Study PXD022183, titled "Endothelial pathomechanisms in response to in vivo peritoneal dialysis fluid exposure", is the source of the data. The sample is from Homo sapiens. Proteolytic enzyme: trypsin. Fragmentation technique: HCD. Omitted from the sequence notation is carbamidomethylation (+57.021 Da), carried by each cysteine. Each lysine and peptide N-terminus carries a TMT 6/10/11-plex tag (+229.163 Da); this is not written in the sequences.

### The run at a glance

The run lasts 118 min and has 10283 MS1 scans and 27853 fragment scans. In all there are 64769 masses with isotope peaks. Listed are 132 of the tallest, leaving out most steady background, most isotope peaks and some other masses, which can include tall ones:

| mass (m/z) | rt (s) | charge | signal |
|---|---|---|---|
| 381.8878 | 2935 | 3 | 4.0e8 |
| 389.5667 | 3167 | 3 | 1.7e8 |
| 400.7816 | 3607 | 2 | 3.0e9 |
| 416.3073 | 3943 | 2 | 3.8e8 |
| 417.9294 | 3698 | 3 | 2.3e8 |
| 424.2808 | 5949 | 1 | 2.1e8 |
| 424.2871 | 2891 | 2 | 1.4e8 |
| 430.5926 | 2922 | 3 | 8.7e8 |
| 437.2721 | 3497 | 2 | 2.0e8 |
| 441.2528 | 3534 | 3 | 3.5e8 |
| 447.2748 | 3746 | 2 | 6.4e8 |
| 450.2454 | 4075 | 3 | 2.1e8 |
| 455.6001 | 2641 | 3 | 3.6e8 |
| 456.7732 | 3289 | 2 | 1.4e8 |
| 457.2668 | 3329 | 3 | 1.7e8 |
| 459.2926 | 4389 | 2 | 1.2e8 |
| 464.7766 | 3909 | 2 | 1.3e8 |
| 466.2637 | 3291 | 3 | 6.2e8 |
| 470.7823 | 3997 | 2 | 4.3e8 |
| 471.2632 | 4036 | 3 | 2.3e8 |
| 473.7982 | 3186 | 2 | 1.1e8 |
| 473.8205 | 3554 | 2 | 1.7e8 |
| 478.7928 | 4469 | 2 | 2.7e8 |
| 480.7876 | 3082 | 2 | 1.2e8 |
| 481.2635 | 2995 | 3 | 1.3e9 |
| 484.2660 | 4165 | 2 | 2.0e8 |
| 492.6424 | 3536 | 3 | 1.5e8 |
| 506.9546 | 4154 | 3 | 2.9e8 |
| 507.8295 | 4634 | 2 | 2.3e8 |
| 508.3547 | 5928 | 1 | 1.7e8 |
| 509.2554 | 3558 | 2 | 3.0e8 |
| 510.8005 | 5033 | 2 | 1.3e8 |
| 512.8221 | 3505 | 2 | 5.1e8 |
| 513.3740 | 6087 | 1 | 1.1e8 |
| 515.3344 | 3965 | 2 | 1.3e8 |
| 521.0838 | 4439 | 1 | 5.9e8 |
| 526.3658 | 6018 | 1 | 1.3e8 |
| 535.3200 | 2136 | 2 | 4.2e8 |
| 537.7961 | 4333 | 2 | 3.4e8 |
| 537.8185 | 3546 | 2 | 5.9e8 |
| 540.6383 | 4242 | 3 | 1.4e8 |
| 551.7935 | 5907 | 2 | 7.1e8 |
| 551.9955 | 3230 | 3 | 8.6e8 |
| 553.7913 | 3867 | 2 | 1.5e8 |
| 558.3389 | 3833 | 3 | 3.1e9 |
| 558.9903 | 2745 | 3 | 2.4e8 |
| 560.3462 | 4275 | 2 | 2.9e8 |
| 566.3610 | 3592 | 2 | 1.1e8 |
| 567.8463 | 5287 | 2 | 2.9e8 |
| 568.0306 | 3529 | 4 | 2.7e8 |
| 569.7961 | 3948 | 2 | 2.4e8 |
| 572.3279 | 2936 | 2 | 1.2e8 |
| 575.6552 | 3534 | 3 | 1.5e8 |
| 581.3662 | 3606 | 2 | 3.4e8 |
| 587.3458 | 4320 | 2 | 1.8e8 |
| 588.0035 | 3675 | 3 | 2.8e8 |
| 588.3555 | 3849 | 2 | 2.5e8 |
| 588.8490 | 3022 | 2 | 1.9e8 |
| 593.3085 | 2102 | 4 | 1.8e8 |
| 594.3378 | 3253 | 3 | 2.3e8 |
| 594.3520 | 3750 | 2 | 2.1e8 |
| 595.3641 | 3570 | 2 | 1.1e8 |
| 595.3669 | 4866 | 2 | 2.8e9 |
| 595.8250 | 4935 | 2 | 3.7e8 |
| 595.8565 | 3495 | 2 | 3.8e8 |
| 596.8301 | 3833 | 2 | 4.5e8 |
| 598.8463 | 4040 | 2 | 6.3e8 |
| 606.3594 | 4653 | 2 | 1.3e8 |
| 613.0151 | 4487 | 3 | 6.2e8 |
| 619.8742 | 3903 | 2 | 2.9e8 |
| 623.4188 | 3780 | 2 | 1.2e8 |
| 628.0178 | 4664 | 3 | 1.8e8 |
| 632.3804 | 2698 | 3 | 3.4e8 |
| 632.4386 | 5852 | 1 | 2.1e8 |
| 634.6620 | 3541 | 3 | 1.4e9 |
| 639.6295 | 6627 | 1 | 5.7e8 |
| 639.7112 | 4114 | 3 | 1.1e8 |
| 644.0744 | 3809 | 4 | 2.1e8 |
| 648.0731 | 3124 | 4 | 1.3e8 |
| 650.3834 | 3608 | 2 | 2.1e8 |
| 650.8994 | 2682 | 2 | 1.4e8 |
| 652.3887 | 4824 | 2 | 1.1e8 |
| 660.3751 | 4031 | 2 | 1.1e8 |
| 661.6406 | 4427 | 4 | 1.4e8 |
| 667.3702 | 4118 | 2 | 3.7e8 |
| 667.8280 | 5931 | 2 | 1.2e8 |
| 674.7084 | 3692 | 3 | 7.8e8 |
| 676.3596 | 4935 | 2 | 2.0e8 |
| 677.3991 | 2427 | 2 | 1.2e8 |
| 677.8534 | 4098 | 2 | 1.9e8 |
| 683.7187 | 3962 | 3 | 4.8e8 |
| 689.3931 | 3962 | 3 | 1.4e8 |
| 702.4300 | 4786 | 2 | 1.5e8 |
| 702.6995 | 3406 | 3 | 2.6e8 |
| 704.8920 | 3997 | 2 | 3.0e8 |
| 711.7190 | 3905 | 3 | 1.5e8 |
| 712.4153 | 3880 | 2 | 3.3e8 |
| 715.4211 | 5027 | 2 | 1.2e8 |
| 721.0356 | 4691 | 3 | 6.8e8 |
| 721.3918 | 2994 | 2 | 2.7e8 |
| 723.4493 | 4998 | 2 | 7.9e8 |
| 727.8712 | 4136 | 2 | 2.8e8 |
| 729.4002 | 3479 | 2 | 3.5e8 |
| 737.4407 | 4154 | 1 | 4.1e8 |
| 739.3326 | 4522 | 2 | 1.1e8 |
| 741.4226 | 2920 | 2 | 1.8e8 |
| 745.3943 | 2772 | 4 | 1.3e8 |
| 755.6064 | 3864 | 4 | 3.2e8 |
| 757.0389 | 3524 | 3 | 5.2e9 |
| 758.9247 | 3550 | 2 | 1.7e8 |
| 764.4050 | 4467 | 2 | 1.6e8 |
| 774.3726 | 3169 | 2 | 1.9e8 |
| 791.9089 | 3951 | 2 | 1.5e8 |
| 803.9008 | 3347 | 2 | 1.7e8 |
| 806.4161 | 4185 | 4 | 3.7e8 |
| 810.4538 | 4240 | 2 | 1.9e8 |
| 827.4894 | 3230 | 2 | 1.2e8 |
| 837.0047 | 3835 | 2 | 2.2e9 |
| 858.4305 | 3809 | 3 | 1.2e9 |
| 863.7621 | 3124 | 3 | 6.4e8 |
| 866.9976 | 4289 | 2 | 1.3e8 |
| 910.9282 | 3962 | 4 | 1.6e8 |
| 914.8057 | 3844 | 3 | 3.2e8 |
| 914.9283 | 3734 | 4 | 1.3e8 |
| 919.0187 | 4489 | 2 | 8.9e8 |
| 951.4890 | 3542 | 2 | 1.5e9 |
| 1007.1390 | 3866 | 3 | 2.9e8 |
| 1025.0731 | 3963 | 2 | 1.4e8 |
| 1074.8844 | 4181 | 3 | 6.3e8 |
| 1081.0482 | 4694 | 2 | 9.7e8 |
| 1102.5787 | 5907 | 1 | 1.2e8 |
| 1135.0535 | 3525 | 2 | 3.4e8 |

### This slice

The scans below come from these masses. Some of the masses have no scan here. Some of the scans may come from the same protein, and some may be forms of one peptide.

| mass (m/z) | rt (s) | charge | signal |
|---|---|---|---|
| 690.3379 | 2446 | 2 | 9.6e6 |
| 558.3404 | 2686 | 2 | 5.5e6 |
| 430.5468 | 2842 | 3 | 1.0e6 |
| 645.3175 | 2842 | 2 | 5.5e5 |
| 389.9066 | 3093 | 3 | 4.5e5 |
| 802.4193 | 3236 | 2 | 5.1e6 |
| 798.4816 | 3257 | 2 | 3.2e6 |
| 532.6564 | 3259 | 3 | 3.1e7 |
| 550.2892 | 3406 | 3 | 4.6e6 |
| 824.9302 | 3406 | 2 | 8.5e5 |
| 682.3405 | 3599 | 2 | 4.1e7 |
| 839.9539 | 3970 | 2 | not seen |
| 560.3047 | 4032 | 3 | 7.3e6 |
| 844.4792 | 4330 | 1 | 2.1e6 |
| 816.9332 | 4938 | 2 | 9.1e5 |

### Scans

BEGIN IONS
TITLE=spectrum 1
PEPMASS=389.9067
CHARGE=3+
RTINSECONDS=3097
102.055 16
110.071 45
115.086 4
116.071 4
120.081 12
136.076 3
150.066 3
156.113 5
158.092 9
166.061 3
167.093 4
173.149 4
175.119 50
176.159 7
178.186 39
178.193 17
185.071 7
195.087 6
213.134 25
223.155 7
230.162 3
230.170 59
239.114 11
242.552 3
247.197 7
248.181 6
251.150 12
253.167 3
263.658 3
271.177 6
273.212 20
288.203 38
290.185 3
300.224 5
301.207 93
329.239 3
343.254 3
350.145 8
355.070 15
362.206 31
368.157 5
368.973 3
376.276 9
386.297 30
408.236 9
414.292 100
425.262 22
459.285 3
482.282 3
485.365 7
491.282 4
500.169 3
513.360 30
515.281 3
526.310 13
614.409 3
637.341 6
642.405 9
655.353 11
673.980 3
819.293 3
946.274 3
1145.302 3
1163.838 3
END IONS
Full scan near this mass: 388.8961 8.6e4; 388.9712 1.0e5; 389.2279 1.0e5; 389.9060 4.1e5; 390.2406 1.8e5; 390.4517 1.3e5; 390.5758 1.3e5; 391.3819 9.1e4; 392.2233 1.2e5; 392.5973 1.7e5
Peptide call: ALVETHLR 0.99
Ions assigned:
| m/z | ion |
|---|---|
| 414.292 | b2 |
| 301.207 | b1 |
| 230.170 | tag ion |
| 175.119 | y1 |
| 110.071 | imm(H) |
| 288.203 | y2 |
| 386.297 | a2 |
| 513.360 | b3 |
| 213.134 | y3²⁺ |
| 425.262 | y3 |
| 273.212 | a1 |
| 102.055 | imm(E) |
| 526.310 | y4 |
| 251.150 | int HL |
| 239.114 | int TH |
| 655.353 | y5 |
| 642.405 | b4 |
| 408.236 | y3-NH3 |
| 158.092 | y1-NH3 |
| 350.145 | int ETH-H2O |
| 485.365 | a3 |
| 223.155 | int HL-CO |
| 271.177 | y2-NH3 |
| 637.341 | y5-H2O |
| 368.157 | int ETH |
| 263.658 | y4²⁺ |
| 614.409 | a4 |

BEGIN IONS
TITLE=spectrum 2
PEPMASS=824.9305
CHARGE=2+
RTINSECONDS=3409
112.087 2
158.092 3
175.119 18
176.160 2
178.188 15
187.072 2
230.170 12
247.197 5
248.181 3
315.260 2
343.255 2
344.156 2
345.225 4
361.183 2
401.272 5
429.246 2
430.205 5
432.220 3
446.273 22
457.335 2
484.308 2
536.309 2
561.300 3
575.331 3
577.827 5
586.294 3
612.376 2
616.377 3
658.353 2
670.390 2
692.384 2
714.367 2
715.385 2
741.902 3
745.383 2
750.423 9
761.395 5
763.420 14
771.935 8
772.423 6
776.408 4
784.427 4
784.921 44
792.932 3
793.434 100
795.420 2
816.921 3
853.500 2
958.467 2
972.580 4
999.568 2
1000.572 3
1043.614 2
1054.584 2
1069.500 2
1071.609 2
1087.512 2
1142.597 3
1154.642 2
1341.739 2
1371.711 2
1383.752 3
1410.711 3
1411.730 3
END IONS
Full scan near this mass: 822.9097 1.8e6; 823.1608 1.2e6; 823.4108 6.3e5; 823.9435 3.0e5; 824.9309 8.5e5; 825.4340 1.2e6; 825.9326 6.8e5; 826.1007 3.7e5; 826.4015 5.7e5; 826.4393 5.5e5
Peptide call: IRELEEAM[Oxidation]AGER 0.90
Ions assigned:
| m/z | ion |
|---|---|
| 175.119 | y1 |
| 230.170 | tag ion |
| 432.220 | y4 |
| 158.092 | y1-NH3 |
| 586.294 | y6-CH4SO |
| 792.932 | precursor-CH4SO²⁺ |
| 344.156 | y3-NH3 |
| 315.260 | a1 |
| 343.255 | b1 |
| 361.183 | y3 |
| 853.500 | b5-NH3 |
| 112.087 | imm(R-NH3) |
| 999.568 | b6 |

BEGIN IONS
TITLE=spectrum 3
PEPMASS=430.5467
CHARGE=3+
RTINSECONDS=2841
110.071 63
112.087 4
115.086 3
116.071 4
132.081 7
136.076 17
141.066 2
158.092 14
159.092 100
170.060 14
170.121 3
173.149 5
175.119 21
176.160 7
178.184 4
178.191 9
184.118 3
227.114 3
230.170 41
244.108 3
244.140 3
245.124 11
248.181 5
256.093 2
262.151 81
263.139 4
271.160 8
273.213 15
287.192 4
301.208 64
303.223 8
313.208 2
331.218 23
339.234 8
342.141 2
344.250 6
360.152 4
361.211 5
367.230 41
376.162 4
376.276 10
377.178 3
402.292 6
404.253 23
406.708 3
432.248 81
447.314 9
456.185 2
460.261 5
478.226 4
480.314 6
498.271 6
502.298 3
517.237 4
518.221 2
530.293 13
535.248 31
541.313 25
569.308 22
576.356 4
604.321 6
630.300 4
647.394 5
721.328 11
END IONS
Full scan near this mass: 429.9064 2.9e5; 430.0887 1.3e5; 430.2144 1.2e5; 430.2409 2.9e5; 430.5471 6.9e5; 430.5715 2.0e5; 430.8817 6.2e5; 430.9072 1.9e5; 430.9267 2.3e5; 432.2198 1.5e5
Peptide call: AMHWGTDSR 0.99
Ions assigned:
| m/z | ion |
|---|---|
| 159.092 | imm(W) |
| 262.151 | y2 |
| 432.248 | b2 |
| 301.208 | b1 |
| 110.071 | imm(H) |
| 230.170 | tag ion |
| 535.248 | y5 |
| 541.313 | a3 |
| 404.253 | a2 |
| 569.308 | b3 |
| 175.119 | y1 |
| 273.213 | a1 |
| 158.092 | y1-NH3 |
| 721.328 | y6 |
| 245.124 | y2-NH3 |
| 112.087 | imm(R-NH3) |
| 478.226 | y4 |
| 360.152 | y3-NH3 |
| 517.237 | y5-H2O |
| 406.708 | b5²⁺ |
| 244.140 | y2-H2O |
| 244.108 | int WG |
| 377.178 | y3 |
| 518.221 | y5-NH3 |

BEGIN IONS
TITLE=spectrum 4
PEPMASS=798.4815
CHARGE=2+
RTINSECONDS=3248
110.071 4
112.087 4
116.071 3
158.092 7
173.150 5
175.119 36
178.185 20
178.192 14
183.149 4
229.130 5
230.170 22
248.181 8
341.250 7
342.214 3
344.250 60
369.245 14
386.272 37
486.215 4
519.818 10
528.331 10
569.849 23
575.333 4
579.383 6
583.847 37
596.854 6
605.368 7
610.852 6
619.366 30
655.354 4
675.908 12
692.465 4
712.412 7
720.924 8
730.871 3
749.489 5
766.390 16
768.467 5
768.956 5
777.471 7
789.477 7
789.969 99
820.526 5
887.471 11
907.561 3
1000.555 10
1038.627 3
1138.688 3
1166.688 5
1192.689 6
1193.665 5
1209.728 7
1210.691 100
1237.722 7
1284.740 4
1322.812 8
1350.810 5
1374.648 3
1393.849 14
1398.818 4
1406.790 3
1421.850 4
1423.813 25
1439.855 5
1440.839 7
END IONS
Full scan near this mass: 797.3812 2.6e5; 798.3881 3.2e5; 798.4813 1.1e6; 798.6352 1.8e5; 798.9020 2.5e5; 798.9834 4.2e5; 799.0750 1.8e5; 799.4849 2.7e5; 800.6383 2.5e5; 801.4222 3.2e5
Peptide call: RPLLGASNQALAR 0.99
Ions assigned:
| m/z | ion |
|---|---|
| 1210.691 | y12 |
| 789.969 | precursor-NH3²⁺ |
| 583.847 | b9²⁺ |
| 386.272 | b1 |
| 175.119 | y1 |
| 619.366 | b10²⁺ |
| 230.170 | tag ion |
| 1393.849 | a12 |
| 675.908 | b11²⁺ |
| 887.471 | y9 |
| 519.818 | b8²⁺ |
| 1000.555 | y10 |
| 1322.812 | a11 |
| 1237.722 | b10 |
| 789.477 | precursor-H2O²⁺ |
| 1209.728 | a10 |
| 158.092 | y1-NH3 |
| 579.383 | b3-NH3 |
| 610.852 | b10-NH3²⁺ |
| 1192.689 | y12-H2O |
| 749.489 | b5-NH3 |
| 229.130 | y2-NH3 |
| 1350.810 | b11 |
| 820.526 | b6-NH3 |
| 1193.665 | y12-NH3 |
| 1166.688 | b9 |
| 575.333 | b9-NH3²⁺ |
| 692.465 | b4-NH3 |
| 655.354 | y6-NH3 |
| 1421.850 | b12 |
| 112.087 | imm(R-NH3) |
| 1138.688 | a9 |
| 342.214 | y3-NH3 |
| 907.561 | b7-NH3 |
| 1038.627 | b8 |

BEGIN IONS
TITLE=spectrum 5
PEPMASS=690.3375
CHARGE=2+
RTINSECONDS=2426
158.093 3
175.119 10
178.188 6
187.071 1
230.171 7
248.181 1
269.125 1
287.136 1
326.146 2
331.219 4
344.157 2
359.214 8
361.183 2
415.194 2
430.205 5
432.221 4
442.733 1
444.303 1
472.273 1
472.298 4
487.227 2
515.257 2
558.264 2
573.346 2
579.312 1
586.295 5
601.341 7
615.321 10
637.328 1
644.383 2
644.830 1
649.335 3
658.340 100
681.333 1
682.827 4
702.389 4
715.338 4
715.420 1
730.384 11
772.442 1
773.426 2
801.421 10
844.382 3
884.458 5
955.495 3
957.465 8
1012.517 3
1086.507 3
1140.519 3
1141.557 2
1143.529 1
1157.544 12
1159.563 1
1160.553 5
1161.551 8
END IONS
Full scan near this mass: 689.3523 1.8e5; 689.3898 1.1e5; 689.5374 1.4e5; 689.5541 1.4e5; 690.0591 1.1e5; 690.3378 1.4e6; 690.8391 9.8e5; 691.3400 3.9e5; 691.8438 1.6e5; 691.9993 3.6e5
Relative to scan 2, the neutral mass is about 269.19 Da lighter. The peaks in common include scan 2's y1, y3 and y4. Shifted by that mass: scan 2's b6 to 730.384 (b4 here).
Peptide call: ELEEAM[Oxidation]AGER 0.99
Ions assigned:
| m/z | ion |
|---|---|
| 658.340 | precursor-CH4SO²⁺ |
| 730.384 | b4 |
| 175.119 | y1 |
| 801.421 | b5 |
| 359.214 | b1 |
| 957.465 | y9-CH4SO |
| 230.171 | tag ion |
| 601.341 | b3 |
| 884.458 | b6-CH4SO |
| 586.295 | y6-CH4SO |
| 432.221 | y4 |
| 702.389 | a4 |
| 715.338 | y7-CH4SO |
| 331.219 | a1 |
| 472.298 | b2 |
| 844.382 | y8-CH4SO |
| 955.495 | b7-CH4SO |
| 1012.517 | b8-CH4SO |
| 158.093 | y1-NH3 |
| 344.157 | y3-NH3 |
| 1141.557 | b9-CH4SO |
| 573.346 | a3 |
| 361.183 | y3 |
| 415.194 | y4-NH3 |
| 773.426 | a5 |
| 515.257 | y5-CH4SO |
| 681.333 | precursor-H2O²⁺ |
| 444.303 | a2 |
| 287.136 | y2-NH3 |

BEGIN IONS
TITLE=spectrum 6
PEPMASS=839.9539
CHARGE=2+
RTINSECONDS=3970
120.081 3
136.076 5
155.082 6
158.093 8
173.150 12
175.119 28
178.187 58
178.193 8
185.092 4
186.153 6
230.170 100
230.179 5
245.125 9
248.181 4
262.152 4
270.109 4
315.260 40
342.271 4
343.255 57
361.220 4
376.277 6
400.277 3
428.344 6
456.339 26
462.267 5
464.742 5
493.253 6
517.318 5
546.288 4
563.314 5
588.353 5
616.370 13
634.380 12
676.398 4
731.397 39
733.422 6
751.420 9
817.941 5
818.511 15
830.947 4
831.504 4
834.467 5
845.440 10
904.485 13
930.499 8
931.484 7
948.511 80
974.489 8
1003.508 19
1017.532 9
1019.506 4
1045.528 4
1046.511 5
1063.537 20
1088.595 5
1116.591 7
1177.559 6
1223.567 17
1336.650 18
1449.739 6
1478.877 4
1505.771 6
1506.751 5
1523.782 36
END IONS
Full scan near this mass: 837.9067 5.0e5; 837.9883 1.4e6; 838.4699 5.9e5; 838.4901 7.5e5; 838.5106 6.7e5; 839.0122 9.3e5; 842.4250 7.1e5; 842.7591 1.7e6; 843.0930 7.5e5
Peptide call: IICDNTGITTVSR 0.99
Ions assigned:
| m/z | ion |
|---|---|
| 230.170 | tag ion |
| 948.511 | y9 |
| 343.255 | b1 |
| 315.260 | a1 |
| 731.397 | b4 |
| 175.119 | y1 |
| 456.339 | b2 |
| 1063.537 | y10 |
| 1003.508 | b7 |
| 1336.650 | y12 |
| 1223.567 | y11 |
| 616.370 | b3 |
| 845.440 | b5 |
| 245.125 | y2-NH3 |
| 158.093 | y1-NH3 |
| 930.499 | y9-H2O |
| 1116.591 | b8 |
| 931.484 | y9-NH3 |
| 428.344 | a2 |
| 733.422 | y7 |
| 834.467 | y8 |
| 563.314 | y5 |
| 462.267 | y4 |
| 1088.595 | a8 |
| 1046.511 | y10-NH3 |
| 262.152 | y2 |
| 830.947 | precursor-H2O²⁺ |
| 1045.528 | y10-H2O |
| 361.220 | y3 |
| 676.398 | y6 |
| 546.288 | y5-NH3 |

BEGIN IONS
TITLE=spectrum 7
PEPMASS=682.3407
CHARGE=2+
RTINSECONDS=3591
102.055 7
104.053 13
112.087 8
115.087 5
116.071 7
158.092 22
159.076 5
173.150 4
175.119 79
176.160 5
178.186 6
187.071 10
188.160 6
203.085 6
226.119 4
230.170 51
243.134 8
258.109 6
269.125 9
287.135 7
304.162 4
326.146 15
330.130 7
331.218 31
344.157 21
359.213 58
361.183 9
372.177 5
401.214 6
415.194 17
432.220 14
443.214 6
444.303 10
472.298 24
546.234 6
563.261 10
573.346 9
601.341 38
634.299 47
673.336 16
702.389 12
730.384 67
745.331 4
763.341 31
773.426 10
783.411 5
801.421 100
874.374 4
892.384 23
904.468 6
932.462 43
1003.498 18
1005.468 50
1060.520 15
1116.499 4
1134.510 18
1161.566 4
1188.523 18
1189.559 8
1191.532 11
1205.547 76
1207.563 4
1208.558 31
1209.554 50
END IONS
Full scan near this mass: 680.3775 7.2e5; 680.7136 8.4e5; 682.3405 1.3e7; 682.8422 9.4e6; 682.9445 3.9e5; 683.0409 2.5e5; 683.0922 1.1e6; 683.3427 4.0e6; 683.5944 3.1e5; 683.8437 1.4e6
Against scan 5, this peptide measures about 15.99 Da lighter. Shared peaks include that scan's b1, b2, b3, b4, b5, y1, y3 and y4.
Peptide call: ELEEAMAGER 0.99
Ions assigned:
| m/z | ion |
|---|---|
| 801.421 | b5 |
| 175.119 | y1 |
| 730.384 | b4 |
| 359.213 | b1 |
| 230.170 | tag ion |
| 1005.468 | y9 |
| 634.299 | y6 |
| 932.462 | b6 |
| 601.341 | b3 |
| 763.341 | y7 |
| 331.218 | a1 |
| 472.298 | b2 |
| 892.384 | y8 |
| 158.092 | y1-NH3 |
| 344.157 | y3-NH3 |
| 1003.498 | b7 |
| 415.194 | y4-NH3 |
| 673.336 | precursor-H2O²⁺ |
| 1060.520 | b8 |
| 432.220 | y4 |
| 104.053 | imm(M) |
| 702.389 | a4 |
| 773.426 | a5 |
| 444.303 | a2 |
| 187.071 | int GE |
| 563.261 | y5 |
| 361.183 | y3 |
| 573.346 | a3 |
| 1189.559 | b9 |
| 243.134 | int LE |
| 112.087 | imm(R-NH3) |
| 330.130 | int EEA |
| 287.135 | y2-NH3 |
| 102.055 | imm(E) |
| 546.234 | y5-NH3 |
| 443.214 | int LEEA |
| 904.468 | a6 |
| 258.109 | int AGE |
| 203.085 | int AM |
| 783.411 | b5-H2O |
| 372.177 | int LEE |
| 159.076 | int GE-CO |
| 874.374 | y8-H2O |
| 745.331 | y7-H2O |
| 1161.566 | a9 |
| 304.162 | y2 |

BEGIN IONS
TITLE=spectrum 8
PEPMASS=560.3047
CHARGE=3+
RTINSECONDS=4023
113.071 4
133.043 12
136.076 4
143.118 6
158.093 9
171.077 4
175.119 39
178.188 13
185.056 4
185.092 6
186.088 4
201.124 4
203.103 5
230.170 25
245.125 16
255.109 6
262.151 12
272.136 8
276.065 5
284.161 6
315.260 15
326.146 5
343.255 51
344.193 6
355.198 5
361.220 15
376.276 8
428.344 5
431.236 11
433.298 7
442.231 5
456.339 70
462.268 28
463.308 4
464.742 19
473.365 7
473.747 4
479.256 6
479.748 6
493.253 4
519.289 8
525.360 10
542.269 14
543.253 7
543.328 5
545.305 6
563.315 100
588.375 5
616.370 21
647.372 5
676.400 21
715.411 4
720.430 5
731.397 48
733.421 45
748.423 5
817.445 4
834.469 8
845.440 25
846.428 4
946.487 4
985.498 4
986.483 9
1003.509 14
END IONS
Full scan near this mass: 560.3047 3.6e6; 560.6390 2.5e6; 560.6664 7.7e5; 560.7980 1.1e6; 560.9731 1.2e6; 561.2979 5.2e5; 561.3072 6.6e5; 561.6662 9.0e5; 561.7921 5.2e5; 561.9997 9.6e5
Same neutral mass as scan 6, at another charge. The peaks in common include that scan's y1, y2, y3, y4, y5, y6, y7 and y8.
Peptide call: IICDNTGITTVSR 0.99
Ions assigned:
| m/z | ion |
|---|---|
| 563.315 | y5 |
| 456.339 | b2 |
| 343.255 | b1 |
| 731.397 | b4 |
| 733.421 | y7 |
| 175.119 | y1 |
| 462.268 | y4 |
| 230.170 | tag ion |
| 845.440 | b5 |
| 676.400 | y6 |
| 616.370 | b3 |
| 245.125 | y2-NH3 |
| 361.220 | y3 |
| 315.260 | a1 |
| 1003.509 | b7 |
| 133.043 | imm(C(cam)) |
| 262.151 | y2 |
| 986.483 | b7-NH3 |
| 158.093 | y1-NH3 |
| 834.469 | y8 |
| 185.092 | int TT-H2O |
| 344.193 | y3-NH3 |
| 545.305 | y5-H2O |
| 588.375 | a3 |
| 276.065 | int CD |
| 203.103 | int TT |
| 428.344 | a2 |
| 946.487 | b6 |
| 201.124 | int TV |
| 985.498 | b7-H2O |
| 817.445 | y8-NH3 |
| 715.411 | y7-H2O |

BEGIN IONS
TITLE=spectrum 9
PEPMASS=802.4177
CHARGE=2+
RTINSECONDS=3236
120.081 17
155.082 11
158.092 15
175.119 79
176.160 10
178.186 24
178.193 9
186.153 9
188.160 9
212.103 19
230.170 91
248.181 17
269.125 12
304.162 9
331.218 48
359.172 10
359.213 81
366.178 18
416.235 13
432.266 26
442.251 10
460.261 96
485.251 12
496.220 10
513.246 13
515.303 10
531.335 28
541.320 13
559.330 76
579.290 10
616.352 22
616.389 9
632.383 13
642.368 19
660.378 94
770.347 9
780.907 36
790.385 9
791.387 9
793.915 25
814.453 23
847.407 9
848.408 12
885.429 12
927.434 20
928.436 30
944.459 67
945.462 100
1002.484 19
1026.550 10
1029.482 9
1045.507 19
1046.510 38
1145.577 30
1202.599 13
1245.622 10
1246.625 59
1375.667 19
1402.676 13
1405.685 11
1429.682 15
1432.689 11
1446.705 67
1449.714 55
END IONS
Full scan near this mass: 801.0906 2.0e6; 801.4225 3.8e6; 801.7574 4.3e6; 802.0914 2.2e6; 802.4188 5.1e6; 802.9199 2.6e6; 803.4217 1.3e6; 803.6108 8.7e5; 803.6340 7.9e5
Peptide call: ETVTPGPNFQER 0.99
Ions assigned:
| m/z | ion |
|---|---|
| 460.261 | b2 |
| 660.378 | b4 |
| 230.170 | tag ion |
| 359.213 | b1 |
| 175.119 | y1 |
| 559.330 | b3 |
| 944.459 | y8 |
| 331.218 | a1 |
| 531.335 | a3 |
| 432.266 | a2 |
| 814.453 | b6 |
| 927.434 | y8-NH3 |
| 1045.507 | y9 |
| 212.103 | int PN |
| 642.368 | b4-H2O |
| 366.178 | int PGPN |
| 120.081 | imm(F) |
| 158.092 | y1-NH3 |
| 513.246 | int PGPNF |
| 541.320 | b3-H2O |
| 632.383 | a4 |
| 269.125 | int GPN |
| 155.082 | int PG |
| 442.251 | b2-H2O |
| 1245.622 | y11 |
| 579.290 | y4 |
| 359.172 | int PNF |
| 847.407 | y7 |
| 790.385 | y6 |
| 304.162 | y2 |

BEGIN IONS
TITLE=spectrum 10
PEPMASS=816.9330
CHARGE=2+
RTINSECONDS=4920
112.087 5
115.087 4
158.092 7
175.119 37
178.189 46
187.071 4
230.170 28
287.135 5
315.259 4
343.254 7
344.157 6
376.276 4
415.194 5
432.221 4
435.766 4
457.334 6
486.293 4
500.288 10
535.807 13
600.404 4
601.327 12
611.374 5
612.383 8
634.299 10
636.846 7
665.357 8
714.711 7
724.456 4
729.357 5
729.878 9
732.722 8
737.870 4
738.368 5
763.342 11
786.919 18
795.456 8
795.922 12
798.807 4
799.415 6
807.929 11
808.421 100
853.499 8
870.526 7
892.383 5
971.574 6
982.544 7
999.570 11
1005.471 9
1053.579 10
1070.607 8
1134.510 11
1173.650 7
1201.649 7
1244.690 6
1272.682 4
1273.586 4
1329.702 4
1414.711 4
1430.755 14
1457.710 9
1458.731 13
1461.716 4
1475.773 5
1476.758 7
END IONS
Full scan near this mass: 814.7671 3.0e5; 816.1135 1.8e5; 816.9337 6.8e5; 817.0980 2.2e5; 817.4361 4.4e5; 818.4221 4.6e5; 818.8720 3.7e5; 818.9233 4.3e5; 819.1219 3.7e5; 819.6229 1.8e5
Relative to scan 2, this peptide measures about 16.00 Da lighter. The peaks in common include scan 2's b1, b6, y1 and y4.
Peptide call: IRELEEAMAGER 0.99
Ions assigned:
| m/z | ion |
|---|---|
| 808.421 | precursor-NH3²⁺ |
| 175.119 | y1 |
| 230.170 | tag ion |
| 535.807 | b7²⁺ |
| 601.327 | b8²⁺ |
| 763.342 | y7 |
| 999.570 | b6 |
| 807.929 | precursor-H2O²⁺ |
| 1134.510 | y10 |
| 500.288 | b6²⁺ |
| 634.299 | y6 |
| 1053.579 | b7-NH3 |
| 1005.471 | y9 |
| 729.878 | b11²⁺ |
| 853.499 | b5-NH3 |
| 1070.607 | b7 |
| 665.357 | b10²⁺ |
| 343.254 | b1 |
| 1173.650 | a8 |
| 158.092 | y1-NH3 |
| 636.846 | b9²⁺ |
| 982.544 | b6-NH3 |
| 1201.649 | b8 |
| 870.526 | b5 |
| 971.574 | a6 |
| 1244.690 | a9 |
| 344.157 | y3-NH3 |
| 611.374 | b3-NH3 |
| 415.194 | y4-NH3 |
| 892.383 | y8 |
| 287.135 | y2-NH3 |
| 112.087 | imm(R-NH3) |
| 315.259 | a1 |
| 1273.586 | y11-NH3 |
| 1329.702 | b10 |
| 1272.682 | b9 |
| 432.221 | y4 |
| 600.404 | a3 |
| 724.456 | b4-NH3 |
| 187.071 | int GE |

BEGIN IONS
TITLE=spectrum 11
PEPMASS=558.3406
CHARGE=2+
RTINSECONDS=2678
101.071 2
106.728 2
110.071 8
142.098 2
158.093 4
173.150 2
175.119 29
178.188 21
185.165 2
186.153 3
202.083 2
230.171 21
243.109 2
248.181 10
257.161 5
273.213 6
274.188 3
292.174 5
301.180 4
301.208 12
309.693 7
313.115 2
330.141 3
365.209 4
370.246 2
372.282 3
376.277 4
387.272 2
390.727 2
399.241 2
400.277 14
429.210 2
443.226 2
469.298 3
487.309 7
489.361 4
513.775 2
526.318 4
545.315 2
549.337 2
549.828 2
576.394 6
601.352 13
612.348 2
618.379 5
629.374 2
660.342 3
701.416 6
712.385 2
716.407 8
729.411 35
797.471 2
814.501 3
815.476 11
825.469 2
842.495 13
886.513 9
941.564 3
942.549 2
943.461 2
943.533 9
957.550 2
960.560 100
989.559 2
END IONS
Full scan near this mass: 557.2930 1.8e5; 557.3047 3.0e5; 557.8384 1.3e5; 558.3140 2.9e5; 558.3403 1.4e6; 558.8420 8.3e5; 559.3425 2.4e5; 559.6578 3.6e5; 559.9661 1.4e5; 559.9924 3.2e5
Peptide call: AVSNQIVR 0.99
Ions assigned:
| m/z | ion |
|---|---|
| 729.411 | b5 |
| 175.119 | y1 |
| 230.171 | tag ion |
| 400.277 | b2 |
| 842.495 | b6 |
| 601.352 | b4 |
| 301.208 | b1 |
| 815.476 | y7 |
| 716.407 | y6 |
| 487.309 | b3 |
| 273.213 | a1 |
| 701.416 | a5 |
| 257.161 | y2-NH3 |
| 158.093 | y1-NH3 |
| 274.188 | y2 |
| 330.141 | int SNQ |
| 941.564 | b7 |
| 814.501 | a6 |
| 469.298 | b3-H2O |
| 372.282 | a2 |
| 101.071 | imm(Q) |
| 825.469 | b6-NH3 |
| 549.337 | precursor-H2O²⁺ |
| 429.210 | int VSNQ |
| 797.471 | y7-H2O |
| 399.241 | y7-H2O²⁺ |
| 612.348 | y5-NH3 |
| 549.828 | precursor-NH3²⁺ |
| 370.246 | y3-NH3 |
| 387.272 | y3 |
| 243.109 | int NQ |
| 202.083 | int SN |
| 629.374 | y5 |
| 712.385 | b5-NH3 |
| 443.226 | int SNQI |

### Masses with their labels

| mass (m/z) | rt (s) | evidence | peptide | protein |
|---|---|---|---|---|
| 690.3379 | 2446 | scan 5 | ELEEAM[Oxidation]AGER | LMNB2 |
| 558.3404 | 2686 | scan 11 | AVSNQIVR | EPX |
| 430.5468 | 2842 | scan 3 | AMHWGTDSR | GNB1 (or a close relative) |
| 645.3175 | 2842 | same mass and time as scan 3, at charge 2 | AMHWGTDSR | GNB1 (or a close relative) |
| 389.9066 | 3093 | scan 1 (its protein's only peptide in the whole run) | ALVETHLR | TBKBP1 (rests on one peptide) |
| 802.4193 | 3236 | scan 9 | ETVTPGPNFQER | PALMD |
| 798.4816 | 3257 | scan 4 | RPLLGASNQALAR | EPX |
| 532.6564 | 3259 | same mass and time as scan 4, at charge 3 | RPLLGASNQALAR | EPX |
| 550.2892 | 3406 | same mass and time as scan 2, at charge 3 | IRELEEAM[Oxidation]AGER | LMNB2 |
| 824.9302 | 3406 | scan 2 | IRELEEAM[Oxidation]AGER | LMNB2 |
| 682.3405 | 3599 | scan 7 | ELEEAMAGER | LMNB2 |
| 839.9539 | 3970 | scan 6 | IICDNTGITTVSR | EPX |
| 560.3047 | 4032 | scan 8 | IICDNTGITTVSR | EPX |
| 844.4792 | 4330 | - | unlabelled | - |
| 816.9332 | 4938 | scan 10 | IRELEEAMAGER | LMNB2 |

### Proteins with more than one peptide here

- Scans 2, 5, 7 and 10: 2 peptides of Lamin-B2 (LMNB2, Q03252). These scans cover residues 335-346 of its 620 residues.
- Scans 4, 6, 8 and 11: 3 peptides of Eosinophil peroxidase (EPX, P11678). These scans cover residues 157-169, 201-208 and 674-686 of its 715 residues.